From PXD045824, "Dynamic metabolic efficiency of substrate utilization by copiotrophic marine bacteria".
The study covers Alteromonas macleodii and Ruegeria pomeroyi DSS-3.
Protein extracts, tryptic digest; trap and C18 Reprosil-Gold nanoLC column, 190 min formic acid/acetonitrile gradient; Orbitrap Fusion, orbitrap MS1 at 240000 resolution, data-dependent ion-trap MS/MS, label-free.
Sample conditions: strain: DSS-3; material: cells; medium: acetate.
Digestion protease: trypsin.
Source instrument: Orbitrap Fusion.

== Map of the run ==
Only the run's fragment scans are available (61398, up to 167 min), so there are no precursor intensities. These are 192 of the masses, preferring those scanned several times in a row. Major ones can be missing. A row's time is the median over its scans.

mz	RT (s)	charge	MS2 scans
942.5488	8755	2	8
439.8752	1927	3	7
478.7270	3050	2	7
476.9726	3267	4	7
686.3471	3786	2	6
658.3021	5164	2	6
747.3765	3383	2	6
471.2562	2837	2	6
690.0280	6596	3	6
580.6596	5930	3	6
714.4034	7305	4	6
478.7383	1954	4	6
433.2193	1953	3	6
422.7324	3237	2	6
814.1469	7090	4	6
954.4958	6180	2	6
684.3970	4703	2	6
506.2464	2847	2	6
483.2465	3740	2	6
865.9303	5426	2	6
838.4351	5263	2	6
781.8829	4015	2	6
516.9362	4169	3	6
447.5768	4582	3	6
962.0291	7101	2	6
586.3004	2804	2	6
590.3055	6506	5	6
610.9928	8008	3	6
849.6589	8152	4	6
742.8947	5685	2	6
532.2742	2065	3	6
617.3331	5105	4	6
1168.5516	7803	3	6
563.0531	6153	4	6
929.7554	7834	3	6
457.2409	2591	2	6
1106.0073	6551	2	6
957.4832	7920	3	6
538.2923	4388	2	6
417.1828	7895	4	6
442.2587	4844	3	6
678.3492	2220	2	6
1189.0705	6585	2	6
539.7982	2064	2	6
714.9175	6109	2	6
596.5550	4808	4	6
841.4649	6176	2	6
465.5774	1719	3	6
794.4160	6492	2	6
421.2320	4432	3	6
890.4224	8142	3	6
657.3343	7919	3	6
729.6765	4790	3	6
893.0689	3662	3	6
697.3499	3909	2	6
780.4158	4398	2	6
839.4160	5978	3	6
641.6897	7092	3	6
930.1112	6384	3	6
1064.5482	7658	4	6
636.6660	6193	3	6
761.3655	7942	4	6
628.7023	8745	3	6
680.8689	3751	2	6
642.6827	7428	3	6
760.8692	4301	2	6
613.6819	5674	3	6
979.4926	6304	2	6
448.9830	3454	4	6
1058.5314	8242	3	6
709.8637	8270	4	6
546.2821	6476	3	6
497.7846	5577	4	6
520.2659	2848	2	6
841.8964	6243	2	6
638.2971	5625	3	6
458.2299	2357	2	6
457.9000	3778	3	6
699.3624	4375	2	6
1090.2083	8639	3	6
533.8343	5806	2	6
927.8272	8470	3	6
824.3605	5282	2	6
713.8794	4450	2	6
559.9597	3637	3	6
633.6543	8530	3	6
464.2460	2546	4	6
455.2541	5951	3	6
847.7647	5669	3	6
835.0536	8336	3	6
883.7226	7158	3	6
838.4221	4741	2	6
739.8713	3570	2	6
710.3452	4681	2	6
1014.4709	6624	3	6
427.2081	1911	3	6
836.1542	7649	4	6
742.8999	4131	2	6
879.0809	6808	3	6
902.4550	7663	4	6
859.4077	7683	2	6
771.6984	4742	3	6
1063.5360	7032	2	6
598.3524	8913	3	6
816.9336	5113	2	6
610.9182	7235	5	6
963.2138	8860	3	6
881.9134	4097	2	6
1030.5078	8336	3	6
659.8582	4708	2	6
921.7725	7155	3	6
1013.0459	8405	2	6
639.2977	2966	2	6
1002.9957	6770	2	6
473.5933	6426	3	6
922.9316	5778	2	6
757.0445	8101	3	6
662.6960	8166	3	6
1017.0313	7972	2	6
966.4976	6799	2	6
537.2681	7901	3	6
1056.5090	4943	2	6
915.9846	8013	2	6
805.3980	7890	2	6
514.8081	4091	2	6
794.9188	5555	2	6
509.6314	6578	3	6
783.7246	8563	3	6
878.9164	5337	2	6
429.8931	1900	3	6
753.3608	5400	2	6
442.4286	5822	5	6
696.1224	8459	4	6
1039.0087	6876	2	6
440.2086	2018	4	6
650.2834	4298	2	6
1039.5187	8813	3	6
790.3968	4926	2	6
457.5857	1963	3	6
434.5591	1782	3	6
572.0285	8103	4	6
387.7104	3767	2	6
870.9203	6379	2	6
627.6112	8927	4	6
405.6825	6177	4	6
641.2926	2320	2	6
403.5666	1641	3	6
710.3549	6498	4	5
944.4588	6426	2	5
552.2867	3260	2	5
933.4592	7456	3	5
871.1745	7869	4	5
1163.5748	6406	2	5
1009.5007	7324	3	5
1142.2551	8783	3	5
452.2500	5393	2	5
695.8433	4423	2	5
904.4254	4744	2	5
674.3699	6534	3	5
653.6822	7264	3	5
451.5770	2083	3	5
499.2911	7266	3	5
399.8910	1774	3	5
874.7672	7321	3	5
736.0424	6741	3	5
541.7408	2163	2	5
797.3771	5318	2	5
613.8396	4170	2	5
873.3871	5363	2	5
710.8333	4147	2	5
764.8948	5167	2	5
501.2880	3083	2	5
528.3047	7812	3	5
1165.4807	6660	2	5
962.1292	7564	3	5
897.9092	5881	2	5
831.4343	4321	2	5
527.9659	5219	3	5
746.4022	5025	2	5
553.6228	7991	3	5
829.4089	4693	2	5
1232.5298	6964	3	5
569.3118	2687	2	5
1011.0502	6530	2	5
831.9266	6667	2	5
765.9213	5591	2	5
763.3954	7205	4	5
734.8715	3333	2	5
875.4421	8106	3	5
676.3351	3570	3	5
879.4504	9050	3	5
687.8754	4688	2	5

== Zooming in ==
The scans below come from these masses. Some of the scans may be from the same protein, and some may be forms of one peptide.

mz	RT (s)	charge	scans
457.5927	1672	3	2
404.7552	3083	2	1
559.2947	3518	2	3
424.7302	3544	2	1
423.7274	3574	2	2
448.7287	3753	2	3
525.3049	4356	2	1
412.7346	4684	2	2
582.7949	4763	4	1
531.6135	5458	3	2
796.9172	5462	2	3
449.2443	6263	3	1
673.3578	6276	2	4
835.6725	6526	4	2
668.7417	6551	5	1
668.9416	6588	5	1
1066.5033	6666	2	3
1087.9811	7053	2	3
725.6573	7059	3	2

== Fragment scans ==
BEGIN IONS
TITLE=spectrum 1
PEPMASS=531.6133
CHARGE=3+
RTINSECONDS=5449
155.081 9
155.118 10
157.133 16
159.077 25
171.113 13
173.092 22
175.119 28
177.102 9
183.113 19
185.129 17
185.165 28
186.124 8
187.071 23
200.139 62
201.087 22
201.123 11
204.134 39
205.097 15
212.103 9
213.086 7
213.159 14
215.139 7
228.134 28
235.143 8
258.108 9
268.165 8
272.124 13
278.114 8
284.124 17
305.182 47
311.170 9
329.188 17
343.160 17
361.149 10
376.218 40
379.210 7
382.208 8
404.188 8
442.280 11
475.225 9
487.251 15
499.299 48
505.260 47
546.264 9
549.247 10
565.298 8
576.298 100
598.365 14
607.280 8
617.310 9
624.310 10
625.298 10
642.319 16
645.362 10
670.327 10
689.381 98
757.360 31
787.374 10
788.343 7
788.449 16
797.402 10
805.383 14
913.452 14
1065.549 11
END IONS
Possible sequences:
- NLTAQGGYVLAEATGK: 0.99
Source protein: Transketolase (tkt, Q5LSA3)
Labelled peaks: int(TA-18) 155.08; int(LA-28) 157.13; int(TG) 159.08; int(TA) 173.09; int(LA) 185.13; int(VL-28) 185.17; y2-18 186.12; a2 200.14; int(AE) 201.09; y2 204.13; int(VL) 213.16; int(LT) 215.14; b2 228.13; int(AEA) 272.12; int(GGY) 278.11; y3 305.18; b3-18 311.17; y4 376.22; b4-18 382.21; y5-18 487.25; y5 505.26; y6 576.30; b7-18 624.31; b7-17 625.30; b7 642.32; y7 689.38; b8-18 787.37; y8 788.45; b8 805.38; y11 1065.55

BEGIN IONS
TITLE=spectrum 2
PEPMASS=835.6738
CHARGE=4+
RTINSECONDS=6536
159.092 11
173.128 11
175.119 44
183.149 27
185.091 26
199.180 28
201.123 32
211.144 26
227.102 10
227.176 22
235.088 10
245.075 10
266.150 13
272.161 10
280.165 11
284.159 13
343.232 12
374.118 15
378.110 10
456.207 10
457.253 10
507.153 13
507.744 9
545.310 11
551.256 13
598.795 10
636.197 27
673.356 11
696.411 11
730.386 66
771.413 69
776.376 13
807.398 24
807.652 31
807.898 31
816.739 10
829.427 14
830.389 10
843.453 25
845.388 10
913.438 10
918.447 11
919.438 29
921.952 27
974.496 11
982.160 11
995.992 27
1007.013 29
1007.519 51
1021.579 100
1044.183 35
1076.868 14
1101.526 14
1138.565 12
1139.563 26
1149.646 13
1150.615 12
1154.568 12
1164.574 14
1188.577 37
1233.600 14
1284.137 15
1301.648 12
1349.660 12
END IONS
Possible sequences:
- IPSVFVMTHDSIGLGEDGPTHQPVEHLAISR: 0.90
Source protein: Transketolase (tkt, Q5LSA3)
Labelled peaks: y1 175.12; a2 183.15; b2 211.14; int(PSV-18) 266.15; int(AIS) 272.16; b3-18 280.17; int(PSV) 284.16; b11-18(2+) 598.80; y6 696.41; y14(2+) 771.41; y17-17(2+) 913.44; b18-18(2+) 919.44; y17(2+) 921.95; y19(2+) 1007.01; y19(2+)+i 1007.52; y9 1021.58; y10 1149.65; y22(2+) 1164.57

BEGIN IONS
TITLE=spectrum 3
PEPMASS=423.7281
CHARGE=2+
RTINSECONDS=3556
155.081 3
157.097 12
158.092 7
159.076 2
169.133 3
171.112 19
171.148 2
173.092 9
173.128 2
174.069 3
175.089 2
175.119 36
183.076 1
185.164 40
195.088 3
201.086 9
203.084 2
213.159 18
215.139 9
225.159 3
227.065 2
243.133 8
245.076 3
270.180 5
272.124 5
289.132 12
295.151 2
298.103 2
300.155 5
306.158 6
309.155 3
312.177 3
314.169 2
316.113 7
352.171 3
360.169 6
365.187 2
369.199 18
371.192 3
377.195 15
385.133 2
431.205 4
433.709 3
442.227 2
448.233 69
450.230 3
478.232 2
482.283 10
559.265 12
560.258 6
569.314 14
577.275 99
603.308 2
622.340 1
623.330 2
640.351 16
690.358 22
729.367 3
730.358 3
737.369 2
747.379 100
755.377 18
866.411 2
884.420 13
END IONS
Possible sequences:
- VGIEAAMR: 0.99
Source protein: Transketolase (tkt, Q5LSA3)
Labelled peaks: b2 157.10; y1-17 158.09; int(GI) 171.11; int(EA-28) 173.09; int(AM-28) 175.09; y1 175.12; int(EA-18) 183.08; int(EA) 201.09; int(AM) 203.08; int(IE-28) 215.14; int(IE) 243.13; b3 270.18; int(EAA) 272.12; y2-17 289.13; int(GIE) 300.16; y2 306.16; int(IEA) 314.17; y3-17 360.17; y7-18(2+) 365.19; int(GIEA) 371.19; y3 377.20; y4-17 431.21; y4 448.23; y5-18 559.27; y5 577.28; y6 690.36; y7-18 729.37; y7-17 730.36; y7 747.38
Another precursor seems to contribute: VLVAEDASLGHR/3 at m/z 422.90, with b2 213.16; y2 312.18; y3 369.20; y4 482.28; y5 569.31; y6 640.35; y7 755.38; y8 884.42

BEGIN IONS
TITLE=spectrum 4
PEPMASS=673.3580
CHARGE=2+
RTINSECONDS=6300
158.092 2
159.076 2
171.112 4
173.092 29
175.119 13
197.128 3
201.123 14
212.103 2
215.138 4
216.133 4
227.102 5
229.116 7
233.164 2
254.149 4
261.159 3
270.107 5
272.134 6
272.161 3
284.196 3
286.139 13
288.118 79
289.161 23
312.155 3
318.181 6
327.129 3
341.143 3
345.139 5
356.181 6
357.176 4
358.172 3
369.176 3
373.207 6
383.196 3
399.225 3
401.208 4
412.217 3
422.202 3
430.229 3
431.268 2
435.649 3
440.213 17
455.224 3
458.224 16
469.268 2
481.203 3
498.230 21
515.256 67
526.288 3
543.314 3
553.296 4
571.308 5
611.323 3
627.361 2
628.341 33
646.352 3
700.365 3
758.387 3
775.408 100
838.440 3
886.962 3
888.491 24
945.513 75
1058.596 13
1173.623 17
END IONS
Possible sequences:
- TADLGIFLPENR: 0.99
Source protein: Transketolase (tkt, Q5LSA3)
Labelled peaks: y1-17 158.09; int(LG) 171.11; b2 173.09; y1 175.12; int(DL-28) 201.12; int(PE) 227.10; int(DL) 229.12; int(IF-28) 233.16; int(IF) 261.16; b3-18 270.11; y2-17 272.13; int(LGI) 284.20; int(DLG) 286.14; b3 288.12; y2 289.16; int(GIF) 318.18; int(PEN) 341.14; int(ADLG) 357.18; b4-18 383.20; int(DLGI) 399.23; a5 430.23; b5-18 440.21; b5 458.22; y4-17 498.23; y4 515.26; a6 543.31; b6-18 553.30; b6 571.31; y5 628.34; b7-18 700.37; y6-17 758.39; y6 775.41; y7 888.49; y8 945.51; y9 1058.60; y10 1173.62

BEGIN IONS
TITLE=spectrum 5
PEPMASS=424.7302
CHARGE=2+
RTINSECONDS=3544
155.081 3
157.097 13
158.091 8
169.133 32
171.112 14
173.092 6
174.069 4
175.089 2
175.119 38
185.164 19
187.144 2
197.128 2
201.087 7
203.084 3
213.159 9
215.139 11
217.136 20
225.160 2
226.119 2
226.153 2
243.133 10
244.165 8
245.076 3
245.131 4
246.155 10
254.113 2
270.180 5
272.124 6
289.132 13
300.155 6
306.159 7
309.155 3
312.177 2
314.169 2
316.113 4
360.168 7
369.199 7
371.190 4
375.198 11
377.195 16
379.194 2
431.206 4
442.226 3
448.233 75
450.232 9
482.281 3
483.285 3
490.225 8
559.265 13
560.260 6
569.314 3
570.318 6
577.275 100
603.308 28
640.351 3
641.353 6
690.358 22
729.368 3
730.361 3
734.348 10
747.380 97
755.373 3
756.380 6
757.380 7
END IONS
Possible sequences:
- VGIEAAMR as its M+2 isotope: 0.99
Source protein: Transketolase (tkt, Q5LSA3)
Labelled peaks: b2 157.10; y1-17 158.09; int(GI) 171.11; int(EA-28) 173.09; int(AM-28) 175.09; y1 175.12; int(EA) 201.09; int(AM) 203.08; int(IE-28) 215.14; int(IE) 243.13; int(EAA-18) 254.11; b3 270.18; int(EAA) 272.12; y2-17 289.13; int(GIE) 300.16; y2 306.16; int(IEA) 314.17; y3-17 360.17; int(GIEA) 371.19; y3 377.20; y4-17 431.21; y4 448.23; y5-18 559.27; y5 577.28; y6 690.36; y7-18 729.37; y7-17 730.36; y7 747.38

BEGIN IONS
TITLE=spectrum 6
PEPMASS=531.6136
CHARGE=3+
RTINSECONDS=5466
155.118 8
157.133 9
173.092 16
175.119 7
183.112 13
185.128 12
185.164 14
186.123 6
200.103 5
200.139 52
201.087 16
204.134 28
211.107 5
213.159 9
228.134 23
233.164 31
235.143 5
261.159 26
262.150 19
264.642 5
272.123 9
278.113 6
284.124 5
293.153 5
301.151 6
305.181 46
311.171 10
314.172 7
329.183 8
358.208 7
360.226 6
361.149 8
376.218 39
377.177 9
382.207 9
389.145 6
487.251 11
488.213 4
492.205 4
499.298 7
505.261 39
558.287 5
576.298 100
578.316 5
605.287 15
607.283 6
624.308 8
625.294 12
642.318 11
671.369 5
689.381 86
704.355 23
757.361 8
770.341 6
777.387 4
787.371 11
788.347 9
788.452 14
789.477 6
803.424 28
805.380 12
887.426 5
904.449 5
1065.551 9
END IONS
Same precursor as scan 1 and at about the same time. Shared peaks include that scan's y2, y3, y4, y5, y6, y7, y8 and y11.
Possible sequences:
- NLTAQGGYVLAEATGK: 0.99
Source protein: Transketolase (tkt, Q5LSA3)
Labelled peaks: int(LA-28) 157.13; int(TA) 173.09; int(LA) 185.13; int(VL-28) 185.16; y2-18 186.12; int(AQ) 200.10; a2 200.14; int(AE) 201.09; y2 204.13; b2-17 211.11; int(VL) 213.16; b2 228.13; int(AEA) 272.12; int(GGY) 278.11; int(TAQ) 301.15; y3 305.18; b3-18 311.17; int(LAE) 314.17; b3 329.18; y4-18 358.21; y4 376.22; b4-18 382.21; y5-18 487.25; y5 505.26; y6-18 558.29; y6 576.30; b7-18 624.31; b7-17 625.29; b7 642.32; y7-18 671.37; y7 689.38; a8 777.39; b8-18 787.37; y8 788.45; b8 805.38; b9-17 887.43; b9 904.45; y11 1065.55

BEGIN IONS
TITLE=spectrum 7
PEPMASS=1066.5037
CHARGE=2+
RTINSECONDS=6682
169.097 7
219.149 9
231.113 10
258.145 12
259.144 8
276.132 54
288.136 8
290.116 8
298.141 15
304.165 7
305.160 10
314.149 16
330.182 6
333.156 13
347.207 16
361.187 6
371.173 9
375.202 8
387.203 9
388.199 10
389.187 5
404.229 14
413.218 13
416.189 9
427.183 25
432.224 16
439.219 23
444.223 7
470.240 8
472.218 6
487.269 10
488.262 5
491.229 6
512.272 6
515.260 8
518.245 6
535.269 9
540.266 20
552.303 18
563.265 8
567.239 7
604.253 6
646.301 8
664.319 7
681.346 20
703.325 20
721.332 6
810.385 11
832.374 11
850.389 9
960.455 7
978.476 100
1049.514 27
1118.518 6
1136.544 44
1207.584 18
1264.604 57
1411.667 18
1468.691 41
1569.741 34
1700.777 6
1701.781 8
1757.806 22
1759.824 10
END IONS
Possible sequences:
- AGFVGMTGFGASAPAEELYEK: 0.99
Source protein: Transketolase (tkt, Q5LSA3)
Labelled peaks: int(AP) 169.10; y2-18 258.15; b3 276.13; int(VGM) 288.14; int(GMT) 290.12; int(PAE) 298.14; int(GFV) 304.17; int(GFGA) 333.16; a4 347.21; int(GFVG) 361.19; b4 375.20; int(VGMT) 389.19; a5 404.23; int(PAEE) 427.18; b5 432.22; y3 439.22; a6 535.27; int(PAEEL) 540.27; y4 552.30; b6 563.27; b7-18 646.30; y5 681.35; b8-18 703.33; b8 721.33; y6 810.39; b9-18 850.39; y8 978.48; y9 1049.51; y10 1136.54; y11 1207.58; y12 1264.60; y13 1411.67; y14 1468.69; y15 1569.74; y16 1700.78; y16+i 1701.78; y17 1757.81

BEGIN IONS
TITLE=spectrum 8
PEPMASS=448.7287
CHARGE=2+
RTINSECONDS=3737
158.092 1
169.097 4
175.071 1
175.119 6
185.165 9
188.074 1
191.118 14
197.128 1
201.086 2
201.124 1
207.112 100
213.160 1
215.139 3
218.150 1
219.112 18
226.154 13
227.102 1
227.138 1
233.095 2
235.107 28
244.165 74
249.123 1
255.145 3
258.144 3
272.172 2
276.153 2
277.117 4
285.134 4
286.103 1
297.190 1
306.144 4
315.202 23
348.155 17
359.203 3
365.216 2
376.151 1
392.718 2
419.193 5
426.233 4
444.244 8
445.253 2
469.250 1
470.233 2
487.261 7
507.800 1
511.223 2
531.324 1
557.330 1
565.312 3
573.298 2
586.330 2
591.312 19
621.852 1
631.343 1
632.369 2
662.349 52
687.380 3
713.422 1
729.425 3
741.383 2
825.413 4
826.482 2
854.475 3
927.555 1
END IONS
Possible sequences:
- AYAFEAPK: 0.99
Source protein: Transketolase (tkt, Q5LSA3)
Labelled peaks: int(AP) 169.10; int(AF-28) 191.12; int(EA) 201.09; a2 207.11; int(AF) 219.11; y2-18 226.15; y2-17 227.14; b2 235.11; y2 244.17; int(FE-28) 249.12; int(FE) 277.12; y3-18 297.19; b3 306.14; y3 315.20; int(AFE) 348.16; int(AFEA) 419.19; y4-18 426.23; y4 444.24; y5-18 573.30; y5 591.31; y6 662.35; y7 825.41

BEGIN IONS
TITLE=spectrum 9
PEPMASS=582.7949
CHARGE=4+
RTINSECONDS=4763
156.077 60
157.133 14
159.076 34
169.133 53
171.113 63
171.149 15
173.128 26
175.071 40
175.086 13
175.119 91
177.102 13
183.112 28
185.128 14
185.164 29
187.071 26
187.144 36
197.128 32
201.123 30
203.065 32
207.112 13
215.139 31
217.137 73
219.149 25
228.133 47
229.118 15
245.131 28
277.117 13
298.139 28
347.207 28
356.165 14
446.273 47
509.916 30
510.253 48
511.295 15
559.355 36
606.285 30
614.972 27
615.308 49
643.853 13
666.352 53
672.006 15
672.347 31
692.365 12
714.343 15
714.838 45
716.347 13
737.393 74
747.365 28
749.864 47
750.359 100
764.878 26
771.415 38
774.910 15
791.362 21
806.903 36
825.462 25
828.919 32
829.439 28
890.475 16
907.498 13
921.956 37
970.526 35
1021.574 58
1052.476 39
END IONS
Relative to scan 2, this peptide measures about 1011.52 Da lighter. Recurring here: that scan's y1, y9, y14(2+) and y17(2+).
Possible sequences:
- DSIGLGEDGPTHQPVEHLAISR: 0.90
Source protein: Transketolase (tkt, Q5LSA3)
Labelled peaks: a2 175.07; y1 175.12; b2 203.07; int(GLG) 228.13; b3-18 298.14; y4 446.27; y9(2+) 511.30; y5 559.36; y17(3+) 614.97; y17(3+)+i 615.31; y11(2+) 643.85; y14(2+) 771.42; y7 825.46; y15(2+) 828.92; y8-17 907.50; y17(2+) 921.96; y9 1021.57

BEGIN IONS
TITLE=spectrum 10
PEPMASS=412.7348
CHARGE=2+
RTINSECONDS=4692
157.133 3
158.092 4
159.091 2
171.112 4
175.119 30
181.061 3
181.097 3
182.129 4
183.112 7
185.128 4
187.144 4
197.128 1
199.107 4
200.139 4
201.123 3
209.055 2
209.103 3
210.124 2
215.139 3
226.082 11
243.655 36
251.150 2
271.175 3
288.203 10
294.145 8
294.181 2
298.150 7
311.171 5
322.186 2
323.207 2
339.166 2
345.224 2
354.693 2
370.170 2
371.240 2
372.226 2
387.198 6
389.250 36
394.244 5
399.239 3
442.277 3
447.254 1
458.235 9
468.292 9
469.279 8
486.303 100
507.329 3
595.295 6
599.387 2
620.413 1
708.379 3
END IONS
Possible sequences:
- [Gln->pyro-Glu]-QNLPTLR: 0.99
Source protein: Transketolase (tkt, Q5LSA3)
Labelled peaks: y1-17 158.09; int(PT-28) 171.11; y1 175.12; int(PT-18) 181.10; int(TL-28) 187.14; int(TL-18) 197.13; int(PT) 199.11; b2-17 209.06; int(TL) 215.14; b2 226.08; y4(2+) 243.66; y2-17 271.18; y2 288.20; a3 311.17; b3 339.17; y3-18 371.24; y3-17 372.23; y3 389.25; y4-18 468.29; y4-17 469.28; y4 486.30; y5 599.39

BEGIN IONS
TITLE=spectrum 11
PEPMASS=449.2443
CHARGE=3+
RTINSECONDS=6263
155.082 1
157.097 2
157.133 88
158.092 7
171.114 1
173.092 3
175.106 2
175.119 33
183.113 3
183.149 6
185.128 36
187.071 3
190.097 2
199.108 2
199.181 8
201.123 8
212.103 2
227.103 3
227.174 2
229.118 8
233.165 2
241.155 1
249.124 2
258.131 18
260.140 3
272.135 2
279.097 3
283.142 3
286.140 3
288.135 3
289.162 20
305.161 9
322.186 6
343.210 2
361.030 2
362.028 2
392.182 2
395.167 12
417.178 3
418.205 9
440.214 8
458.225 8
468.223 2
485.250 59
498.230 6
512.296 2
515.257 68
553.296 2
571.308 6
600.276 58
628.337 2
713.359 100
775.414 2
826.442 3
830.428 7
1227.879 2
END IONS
Same neutral mass as scan 4, at another charge. Recurring here: that scan's b2, b5, b6, y1, y2, y4, y5 and y6.
Possible sequences:
- TADLGIFLPENR: 0.90
Source protein: Transketolase (tkt, Q5LSA3)
Labelled peaks: b2-18 155.08; y1-17 158.09; b2 173.09; y1 175.12; y4-18(2+) 249.12; y4(2+) 258.13; y2-17 272.14; int(DLG) 286.14; y2 289.16; y3 418.21; b5-18 440.21; b5 458.23; y4-17 498.23; y4 515.26; b6-18 553.30; b6 571.31; y5 628.34; y6 775.41
Another precursor seems to contribute: ALLDYFR/2 at m/z 449.24, with b2 185.13; y2 322.19; y3 485.25; y4 600.28; y5 713.36; y6 826.44

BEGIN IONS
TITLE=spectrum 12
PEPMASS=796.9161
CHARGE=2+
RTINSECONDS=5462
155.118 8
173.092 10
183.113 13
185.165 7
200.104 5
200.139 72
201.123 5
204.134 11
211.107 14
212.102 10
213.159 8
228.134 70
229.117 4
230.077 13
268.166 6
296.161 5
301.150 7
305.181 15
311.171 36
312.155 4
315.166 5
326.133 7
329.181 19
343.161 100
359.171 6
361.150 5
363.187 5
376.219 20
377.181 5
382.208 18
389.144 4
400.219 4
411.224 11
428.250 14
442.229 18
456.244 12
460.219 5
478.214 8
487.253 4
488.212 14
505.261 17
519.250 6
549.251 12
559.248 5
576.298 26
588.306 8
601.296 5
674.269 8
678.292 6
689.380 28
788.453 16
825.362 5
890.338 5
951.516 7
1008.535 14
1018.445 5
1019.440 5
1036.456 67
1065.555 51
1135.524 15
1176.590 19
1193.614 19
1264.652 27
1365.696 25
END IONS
Same neutral mass as scan 1, in a different charge state and at about the same time. Shared peaks include that scan's y2, y3, y4, y5, y6, y7, y8 and y11.
Possible sequences:
- NLTAQGGYVLAEATGK: 0.99
Source protein: Transketolase (tkt, Q5LSA3)
Labelled peaks: int(TA) 173.09; int(VL-28) 185.17; int(AQ) 200.10; a2 200.14; y2 204.13; b2-17 211.11; int(VL) 213.16; b2 228.13; int(TAQ) 301.15; y3 305.18; b3-18 311.17; b3-17 312.16; b3 329.18; y4 376.22; int(GGYV) 377.18; b4-18 382.21; b4 400.22; y5-18 487.25; y5 505.26; y6 576.30; y12-18(2+) 588.31; y7 689.38; y8 788.45; y9 951.52; y10 1008.54; y11 1065.56; y12-17 1176.59; y12 1193.61; y13 1264.65; y14 1365.70
Another precursor seems to contribute: INDIVPNFEADTDK/2 at m/z 795.88, with b3 343.16; y3 363.19; b4 456.24; y4 478.21; y5 549.25; y6 678.29; y7 825.36; y9 1036.46; y10 1135.52

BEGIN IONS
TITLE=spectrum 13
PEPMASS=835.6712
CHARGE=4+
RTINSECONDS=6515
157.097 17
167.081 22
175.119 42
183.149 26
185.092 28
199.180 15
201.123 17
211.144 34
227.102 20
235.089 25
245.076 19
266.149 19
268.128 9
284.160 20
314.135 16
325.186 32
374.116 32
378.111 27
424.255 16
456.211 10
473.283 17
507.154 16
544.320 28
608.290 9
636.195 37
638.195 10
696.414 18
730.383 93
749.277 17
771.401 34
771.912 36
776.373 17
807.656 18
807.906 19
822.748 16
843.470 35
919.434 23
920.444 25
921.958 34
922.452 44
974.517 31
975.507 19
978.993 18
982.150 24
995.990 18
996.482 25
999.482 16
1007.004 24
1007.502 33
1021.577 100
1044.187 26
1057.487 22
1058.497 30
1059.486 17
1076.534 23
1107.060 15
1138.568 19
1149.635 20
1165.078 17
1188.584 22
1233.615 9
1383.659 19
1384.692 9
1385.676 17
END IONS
The same precursor as scan 2 and at about the same time. The peaks in common include that scan's b2, y1, y6, y9, y10, y17(2+) and y19(2+).
Possible sequences:
- IPSVFVMTHDSIGLGEDGPTHQPVEHLAISR: 0.90
Source protein: Transketolase (tkt, Q5LSA3)
Labelled peaks: y1 175.12; a2 183.15; b2 211.14; int(PSV-18) 266.15; int(PSV) 284.16; int(QPV) 325.19; y6 696.41; b18-18(2+) 919.43; y17(2+) 921.96; y17(2+)+i 922.45; y19(2+) 1007.00; y19(2+)+i 1007.50; y9 1021.58; y21(2+) 1107.06; y10 1149.64; b13 1384.69
Another precursor seems to contribute: GAPLNVPVKDDNFYMLGEAGQIR/3 at m/z 835.42, with y4 473.28; y5 544.32; y7 730.38; y8 843.47

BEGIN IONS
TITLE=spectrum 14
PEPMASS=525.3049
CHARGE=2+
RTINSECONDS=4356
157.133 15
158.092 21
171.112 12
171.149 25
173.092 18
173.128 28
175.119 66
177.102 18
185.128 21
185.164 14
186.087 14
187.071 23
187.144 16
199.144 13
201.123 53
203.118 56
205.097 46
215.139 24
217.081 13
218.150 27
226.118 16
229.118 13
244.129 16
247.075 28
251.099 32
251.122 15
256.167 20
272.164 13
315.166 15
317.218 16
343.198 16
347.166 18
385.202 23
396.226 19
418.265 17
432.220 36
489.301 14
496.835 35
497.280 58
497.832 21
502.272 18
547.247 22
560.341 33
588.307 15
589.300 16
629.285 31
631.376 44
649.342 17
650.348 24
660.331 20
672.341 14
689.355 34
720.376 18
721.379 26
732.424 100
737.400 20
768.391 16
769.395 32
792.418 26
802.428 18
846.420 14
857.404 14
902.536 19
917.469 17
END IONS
Possible sequences:
- FGITAAATVAK: 0.99
Source protein: Transketolase (tkt, Q5LSA3)
Labelled peaks: a2 177.10; y2-17 201.12; b2 205.10; y2 218.15; int(TAA-18) 226.12; int(TAA) 244.13; int(TAAA) 315.17; y3 317.22; int(GITA) 343.20; y4 418.27; y5 489.30; y6 560.34; y7 631.38; y8 732.42; y10 902.54
Another precursor seems to contribute: MDITQLGDR/2 at m/z 524.76, with y1 175.12; b2 247.08; y3 347.17; y5 588.31; y6 689.36; y8 917.47

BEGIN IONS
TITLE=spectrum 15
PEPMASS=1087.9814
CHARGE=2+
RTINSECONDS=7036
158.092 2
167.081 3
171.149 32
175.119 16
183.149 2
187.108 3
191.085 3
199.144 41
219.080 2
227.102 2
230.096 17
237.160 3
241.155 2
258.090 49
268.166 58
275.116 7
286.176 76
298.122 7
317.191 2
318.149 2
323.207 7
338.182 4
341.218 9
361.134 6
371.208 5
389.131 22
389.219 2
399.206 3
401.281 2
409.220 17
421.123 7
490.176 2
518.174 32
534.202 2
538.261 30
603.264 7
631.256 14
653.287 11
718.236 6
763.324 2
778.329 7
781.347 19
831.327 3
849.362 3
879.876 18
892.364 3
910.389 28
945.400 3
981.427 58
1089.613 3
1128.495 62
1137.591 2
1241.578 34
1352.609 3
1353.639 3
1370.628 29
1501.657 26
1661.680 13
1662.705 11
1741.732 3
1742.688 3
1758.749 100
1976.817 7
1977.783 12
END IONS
Possible sequences:
- VVSMPC[Carbamidomethyl]MELFAEQDEAYR: 0.99
Source protein: Transketolase (tkt, Q5LSA3)
Labelled peaks: y1-17 158.09; a2 171.15; y1 175.12; int(VS) 187.11; int(SM-28) 191.09; b2 199.14; int(SM) 219.08; int(PC[Carbamidomethyl]-28) 230.10; int(PC[Carbamidomethyl]) 258.09; b3-18 268.17; b3 286.18; int(VSM) 318.15; y2 338.18; int(MPC[Carbamidomethyl]) 389.13; b4-18 399.21; y3 409.22; int(C[Carbamidomethyl]ME) 421.12; int(PC[Carbamidomethyl]ME) 518.17; int(C[Carbamidomethyl]MEL) 534.20; y4 538.26; int(PC[Carbamidomethyl]MEL) 631.26; y5 653.29; int(PC[Carbamidomethyl]MELF) 778.33; y6 781.35; y14(2+) 879.88; y7 910.39; y15(2+) 945.40; y8 981.43; y9 1128.50; y10 1241.58; y11-18 1352.61; y11 1370.63; y12 1501.66; y13 1661.68; y14-17 1741.73; y14 1758.75; y16 1976.82

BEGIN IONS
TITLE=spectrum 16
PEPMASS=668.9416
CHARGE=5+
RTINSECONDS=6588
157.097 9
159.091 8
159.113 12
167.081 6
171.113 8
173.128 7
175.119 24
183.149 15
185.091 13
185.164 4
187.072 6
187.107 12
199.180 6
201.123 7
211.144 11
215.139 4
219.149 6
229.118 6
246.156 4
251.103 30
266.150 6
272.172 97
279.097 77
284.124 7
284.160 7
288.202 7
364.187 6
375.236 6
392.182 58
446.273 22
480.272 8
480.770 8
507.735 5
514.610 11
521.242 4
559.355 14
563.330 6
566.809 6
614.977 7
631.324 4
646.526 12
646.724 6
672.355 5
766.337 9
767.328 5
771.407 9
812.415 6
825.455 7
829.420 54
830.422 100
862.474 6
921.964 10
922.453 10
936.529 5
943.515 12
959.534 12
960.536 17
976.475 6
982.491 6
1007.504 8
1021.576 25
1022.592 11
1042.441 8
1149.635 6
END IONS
Possible sequences:
- IPSVFVMTHDSIGLGEDGPTHQPVEHLAISR as its M+1 isotope: 0.90
Source protein: Transketolase (tkt, Q5LSA3)
Labelled peaks: y1 175.12; a2 183.15; b2 211.14; y3 375.24; y4 446.27; y14(3+) 514.61; y5 559.36; y10-17(2+) 566.81; y17(3+) 614.98; y14(2+) 771.41; y7 825.46; y17(2+) 921.96; y9 1021.58; y10 1149.64

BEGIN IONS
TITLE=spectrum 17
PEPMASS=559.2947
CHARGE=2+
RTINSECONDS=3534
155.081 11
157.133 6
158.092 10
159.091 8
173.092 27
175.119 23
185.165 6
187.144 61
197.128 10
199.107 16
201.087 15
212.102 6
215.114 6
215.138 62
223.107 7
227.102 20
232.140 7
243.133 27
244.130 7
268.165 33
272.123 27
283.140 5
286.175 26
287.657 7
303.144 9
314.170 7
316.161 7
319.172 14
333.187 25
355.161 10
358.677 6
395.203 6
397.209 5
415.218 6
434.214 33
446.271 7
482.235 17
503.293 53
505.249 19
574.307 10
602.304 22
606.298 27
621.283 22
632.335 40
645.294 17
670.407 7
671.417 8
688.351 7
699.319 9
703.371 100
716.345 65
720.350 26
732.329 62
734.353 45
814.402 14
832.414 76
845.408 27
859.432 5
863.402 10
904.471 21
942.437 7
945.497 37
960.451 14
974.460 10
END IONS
Possible sequences:
- ATLEAEGIGTR: 0.99
Source protein: Transketolase (tkt, Q5LSA3)
Labelled peaks: b2-18 155.08; y1-17 158.09; b2 173.09; y1 175.12; b3-18 268.17; b3 286.18; int(LEA) 314.17; y3-17 316.16; y3 333.19; b4-18 397.21; b4 415.22; y4 446.27; y5 503.29; y6 632.34; y7 703.37; y8-18 814.40; y8 832.41; y9 945.50
Another precursor seems to contribute: YRNPANPEQTWSGR/3 at m/z 559.27, with y2 232.14; y3 319.17; b3 434.21; y4 505.25; b5 602.30; y5 606.30; b6 716.35; y6 734.35; y7 863.40; b8 942.44; y8 960.45

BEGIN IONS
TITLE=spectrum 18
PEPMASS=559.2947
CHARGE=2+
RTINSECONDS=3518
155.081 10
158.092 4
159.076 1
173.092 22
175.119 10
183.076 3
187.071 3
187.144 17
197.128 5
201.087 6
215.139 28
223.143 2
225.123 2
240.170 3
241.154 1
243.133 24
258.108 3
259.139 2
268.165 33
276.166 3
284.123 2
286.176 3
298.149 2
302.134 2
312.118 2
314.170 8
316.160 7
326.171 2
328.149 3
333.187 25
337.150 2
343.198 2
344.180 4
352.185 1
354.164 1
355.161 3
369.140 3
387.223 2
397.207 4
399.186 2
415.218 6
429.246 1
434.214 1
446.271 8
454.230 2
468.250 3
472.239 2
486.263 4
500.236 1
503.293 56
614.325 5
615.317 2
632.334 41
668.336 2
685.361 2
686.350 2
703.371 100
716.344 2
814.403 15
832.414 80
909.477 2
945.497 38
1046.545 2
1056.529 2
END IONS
The same precursor as scan 17 and at about the same time. The peaks in common include that scan's y1, y3, y4, y5, y6, y7, y8 and y9.
Possible sequences:
- ATLEAEGIGTR: 0.99
Source protein: Transketolase (tkt, Q5LSA3)
Labelled peaks: b2-18 155.08; y1-17 158.09; int(GT) 159.08; b2 173.09; y1 175.12; int(EA-18) 183.08; int(EG) 187.07; int(TL-28) 187.14; int(TL-18) 197.13; int(EA) 201.09; int(TL) 215.14; int(LE-18) 225.12; int(LE) 243.13; int(AEG) 258.11; y2-17 259.14; b3-18 268.17; y2 276.17; b3 286.18; int(LEA) 314.17; y3-17 316.16; int(TLE-18) 326.17; y3 333.19; int(TLE) 344.18; y7(2+) 352.19; a4 387.22; b4-18 397.21; b4 415.22; y4-17 429.25; y4 446.27; y5 503.29; y6-18 614.33; y6 632.33; y7-18 685.36; y7-17 686.35; y7 703.37; y8-18 814.40; y8 832.41; y9 945.50; y10 1046.55

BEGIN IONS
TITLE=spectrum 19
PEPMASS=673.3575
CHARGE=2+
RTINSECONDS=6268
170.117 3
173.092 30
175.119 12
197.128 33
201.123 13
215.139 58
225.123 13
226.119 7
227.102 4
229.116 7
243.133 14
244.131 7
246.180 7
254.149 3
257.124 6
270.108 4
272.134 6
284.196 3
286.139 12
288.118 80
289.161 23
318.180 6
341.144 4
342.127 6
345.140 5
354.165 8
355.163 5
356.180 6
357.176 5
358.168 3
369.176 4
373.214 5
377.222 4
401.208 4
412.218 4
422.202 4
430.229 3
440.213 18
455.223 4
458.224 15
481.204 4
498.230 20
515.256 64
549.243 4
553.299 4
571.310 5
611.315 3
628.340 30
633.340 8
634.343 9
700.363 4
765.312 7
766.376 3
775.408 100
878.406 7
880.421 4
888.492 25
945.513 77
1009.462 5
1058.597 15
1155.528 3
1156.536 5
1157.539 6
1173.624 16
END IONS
The same precursor as scan 4. Recurring here: that scan's y2, y4, y5, y6, y7, y8, y9 and y10.
Possible sequences:
- TADLGIFLPENR: 0.99
Source protein: Transketolase (tkt, Q5LSA3)
Labelled peaks: b2 173.09; y1 175.12; int(DL-28) 201.12; int(PE) 227.10; int(DL) 229.12; b3-18 270.11; y2-17 272.13; int(LGI) 284.20; int(DLG) 286.14; b3 288.12; y2 289.16; int(GIF) 318.18; int(PEN) 341.14; int(ADLG) 357.18; a5 430.23; b5-18 440.21; b5 458.22; y4-17 498.23; y4 515.26; b6-18 553.30; b6 571.31; y5-17 611.32; y5 628.34; b7-18 700.36; y6 775.41; y7 888.49; y8 945.51; y9 1058.60; y10 1173.62

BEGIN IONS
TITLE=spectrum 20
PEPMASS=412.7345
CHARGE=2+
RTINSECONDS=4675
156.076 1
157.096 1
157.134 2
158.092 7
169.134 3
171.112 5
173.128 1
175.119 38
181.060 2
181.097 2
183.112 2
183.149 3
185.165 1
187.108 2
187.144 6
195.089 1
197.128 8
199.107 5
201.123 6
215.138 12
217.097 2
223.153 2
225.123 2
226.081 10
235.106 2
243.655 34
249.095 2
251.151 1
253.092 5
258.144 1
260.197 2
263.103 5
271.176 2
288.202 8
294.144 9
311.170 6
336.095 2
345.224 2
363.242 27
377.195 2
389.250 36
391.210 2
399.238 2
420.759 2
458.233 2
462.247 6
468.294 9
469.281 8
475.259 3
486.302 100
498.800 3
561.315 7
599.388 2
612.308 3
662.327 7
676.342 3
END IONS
The same precursor as scan 10 and at about the same time. Shared peaks include scan 10's b2, y1, y2, y3, y4, y4(2+) and y5.
Possible sequences:
- [Gln->pyro-Glu]-QNLPTLR: 0.99
Source protein: Transketolase (tkt, Q5LSA3)
Labelled peaks: y1-17 158.09; int(PT-28) 171.11; y1 175.12; int(PT-18) 181.10; int(TL-28) 187.14; int(TL-18) 197.13; int(PT) 199.11; int(TL) 215.14; b2 226.08; y4(2+) 243.66; y2-17 271.18; y2 288.20; a3 311.17; y3 389.25; y4-18 468.29; y4-17 469.28; y4 486.30; y5 599.39

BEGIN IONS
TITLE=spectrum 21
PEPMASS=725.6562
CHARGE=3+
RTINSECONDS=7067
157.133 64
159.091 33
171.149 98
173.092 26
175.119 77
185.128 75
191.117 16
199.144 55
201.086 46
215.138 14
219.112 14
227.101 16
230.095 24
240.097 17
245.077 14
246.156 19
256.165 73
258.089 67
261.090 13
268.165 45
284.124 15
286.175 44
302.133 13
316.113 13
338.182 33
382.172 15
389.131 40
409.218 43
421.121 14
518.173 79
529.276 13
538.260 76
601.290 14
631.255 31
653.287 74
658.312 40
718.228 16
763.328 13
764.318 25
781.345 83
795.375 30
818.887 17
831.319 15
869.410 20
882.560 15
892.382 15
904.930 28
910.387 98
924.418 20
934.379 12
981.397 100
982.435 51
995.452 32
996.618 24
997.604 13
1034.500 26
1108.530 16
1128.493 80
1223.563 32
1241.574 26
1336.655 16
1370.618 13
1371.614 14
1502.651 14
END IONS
Same neutral mass as scan 15, in a different charge state. The peaks in common include that scan's y3, y4, y5, y6, y7, y9, y10 and y11.
Possible sequences:
- VVSMPC[Carbamidomethyl]MELFAEQDEAYR: 0.99
Source protein: Transketolase (tkt, Q5LSA3)
Labelled peaks: a2 171.15; int(AE-28) 173.09; y1 175.12; int(FA-28) 191.12; b2 199.14; int(AE) 201.09; int(FA) 219.11; int(PC[Carbamidomethyl]-28) 230.10; int(DE) 245.08; int(PC[Carbamidomethyl]) 258.09; int(ME) 261.09; b3-18 268.17; b3 286.18; int(DEA) 316.11; y2 338.18; y6-18(2+) 382.17; int(MPC[Carbamidomethyl]) 389.13; y3 409.22; int(C[Carbamidomethyl]ME) 421.12; int(PC[Carbamidomethyl]ME) 518.17; y4 538.26; int(PC[Carbamidomethyl]MEL) 631.26; y5 653.29; y6-18 763.33; y6-17 764.32; y6 781.35; y7-18 892.38; y7 910.39; b8 934.38; y9 1128.49; y10-18 1223.56; y10 1241.57; y11 1370.62; y11+i 1371.61

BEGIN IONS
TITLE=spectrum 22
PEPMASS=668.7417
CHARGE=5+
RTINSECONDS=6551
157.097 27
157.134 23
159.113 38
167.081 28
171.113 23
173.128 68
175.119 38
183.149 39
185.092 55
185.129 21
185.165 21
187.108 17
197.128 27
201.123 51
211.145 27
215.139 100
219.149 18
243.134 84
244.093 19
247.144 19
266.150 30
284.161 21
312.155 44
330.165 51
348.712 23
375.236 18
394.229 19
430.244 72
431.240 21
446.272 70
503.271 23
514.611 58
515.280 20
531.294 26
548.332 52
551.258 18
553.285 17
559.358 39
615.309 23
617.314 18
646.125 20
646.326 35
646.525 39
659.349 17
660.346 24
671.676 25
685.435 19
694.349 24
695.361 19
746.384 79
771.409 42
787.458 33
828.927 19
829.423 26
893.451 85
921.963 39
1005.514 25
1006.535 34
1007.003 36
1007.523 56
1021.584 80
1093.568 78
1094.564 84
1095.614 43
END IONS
Same neutral mass as scan 2, at another charge and at about the same time. Shared peaks include that scan's b2, y1, y9, y14(2+), y17(2+) and y19(2+).
Possible sequences:
- IPSVFVMTHDSIGLGEDGPTHQPVEHLAISR: 0.90
Source protein: Transketolase (tkt, Q5LSA3)
Labelled peaks: y1 175.12; a2 183.15; b2 211.15; int(PSV-18) 266.15; int(PSV) 284.16; y6(2+) 348.71; y3 375.24; y4 446.27; y14(3+) 514.61; y5 559.36; y30(5+) 646.13; y30(5+)+i 646.33; y30(5+)+2i 646.53; int(PTHQPV) 660.35; y19(3+) 671.68; y14(2+) 771.41; y15(2+) 828.93; y15(2+)+i 829.42; y16(2+) 893.45; y17(2+) 921.96; y19(2+) 1007.00; y9 1021.58
Another precursor seems to contribute: LESLFSQTPWK/2 at m/z 668.35, with b2 243.13; b3 330.17; y3 430.24; y4 531.29; y5 659.35; y6 746.38; y8 1006.54; y9 1093.57

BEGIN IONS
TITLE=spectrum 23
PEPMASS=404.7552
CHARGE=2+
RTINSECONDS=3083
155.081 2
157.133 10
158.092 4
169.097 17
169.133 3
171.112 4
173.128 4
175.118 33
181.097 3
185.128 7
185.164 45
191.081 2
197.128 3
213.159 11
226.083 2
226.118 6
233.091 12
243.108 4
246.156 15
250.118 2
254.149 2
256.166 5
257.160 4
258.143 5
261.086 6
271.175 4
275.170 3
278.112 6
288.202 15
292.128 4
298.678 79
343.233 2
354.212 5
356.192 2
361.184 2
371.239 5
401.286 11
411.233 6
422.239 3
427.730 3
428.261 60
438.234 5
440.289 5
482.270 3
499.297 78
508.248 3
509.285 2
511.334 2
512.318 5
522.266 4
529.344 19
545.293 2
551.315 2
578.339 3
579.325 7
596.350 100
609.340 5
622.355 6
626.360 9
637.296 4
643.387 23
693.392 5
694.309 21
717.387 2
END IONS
Possible sequences:
- VLPAGPVR: 0.99
Source protein: Transketolase (tkt, Q5LSA3)
Labelled peaks: int(GP) 155.08; y1-17 158.09; int(PA) 169.10; int(PV-28) 169.13; y1 175.12; a2 185.16; int(PV) 197.13; b2 213.16; int(PAG) 226.12; int(GPV) 254.15; y2-17 257.16; y6(2+) 298.68; y3-17 354.21; y3 371.24; y4-17 411.23; int(PAGPV) 422.24; y4 428.26; y5-17 482.27; y5 499.30; y6-17 579.33; y6 596.35

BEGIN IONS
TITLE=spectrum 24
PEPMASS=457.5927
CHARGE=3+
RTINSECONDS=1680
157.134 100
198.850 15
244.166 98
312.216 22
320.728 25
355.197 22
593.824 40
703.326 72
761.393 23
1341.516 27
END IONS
Possible sequences:
- ALKKQVSEDQPK: 0.90
Source protein: Transketolase (tkt, Q5LSA3)
Labelled peaks: a2 157.13; y2 244.17; y3-17 355.20; y10(2+) 593.82; y6 703.33

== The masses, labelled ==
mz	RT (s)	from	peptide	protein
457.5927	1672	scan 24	ALKKQVSEDQPK	tkt
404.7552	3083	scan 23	VLPAGPVR	tkt
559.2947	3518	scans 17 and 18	ATLEAEGIGTR	tkt
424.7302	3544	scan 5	VGIEAAMR as its M+2 isotope	tkt
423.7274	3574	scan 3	VGIEAAMR	tkt
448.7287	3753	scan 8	AYAFEAPK	tkt
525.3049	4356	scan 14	FGITAAATVAK	tkt
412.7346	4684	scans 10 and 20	[Gln->pyro-Glu]-QNLPTLR	tkt
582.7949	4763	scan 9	DSIGLGEDGPTHQPVEHLAISR	tkt
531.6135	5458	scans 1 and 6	NLTAQGGYVLAEATGK	tkt
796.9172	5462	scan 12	NLTAQGGYVLAEATGK	tkt
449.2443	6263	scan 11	TADLGIFLPENR	tkt
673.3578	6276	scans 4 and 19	TADLGIFLPENR	tkt
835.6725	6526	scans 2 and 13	IPSVFVMTHDSIGLGEDGPTHQPVEHLAISR	tkt
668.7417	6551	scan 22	IPSVFVMTHDSIGLGEDGPTHQPVEHLAISR	tkt
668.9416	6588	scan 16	IPSVFVMTHDSIGLGEDGPTHQPVEHLAISR as its M+1 isotope	tkt
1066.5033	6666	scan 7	AGFVGMTGFGASAPAEELYEK	tkt
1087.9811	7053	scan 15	VVSMPC[Carbamidomethyl]MELFAEQDEAYR	tkt
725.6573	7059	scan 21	VVSMPC[Carbamidomethyl]MELFAEQDEAYR	tkt

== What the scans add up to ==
- Scans 1, 2, 3, 4, 5, 6, 7, 8, 9, 10, 11, 12, 13, 14, 15, 16, 17, 18, 19, 20, 21, 22, 23 and 24: 13 peptides of Transketolase (tkt, Q5LSA3). These scans cover residues 330-337, 345-356, 392-403, 456-486, 524-530, 537-552, 572-600, 603-618 and 636-667 of its 673 residues.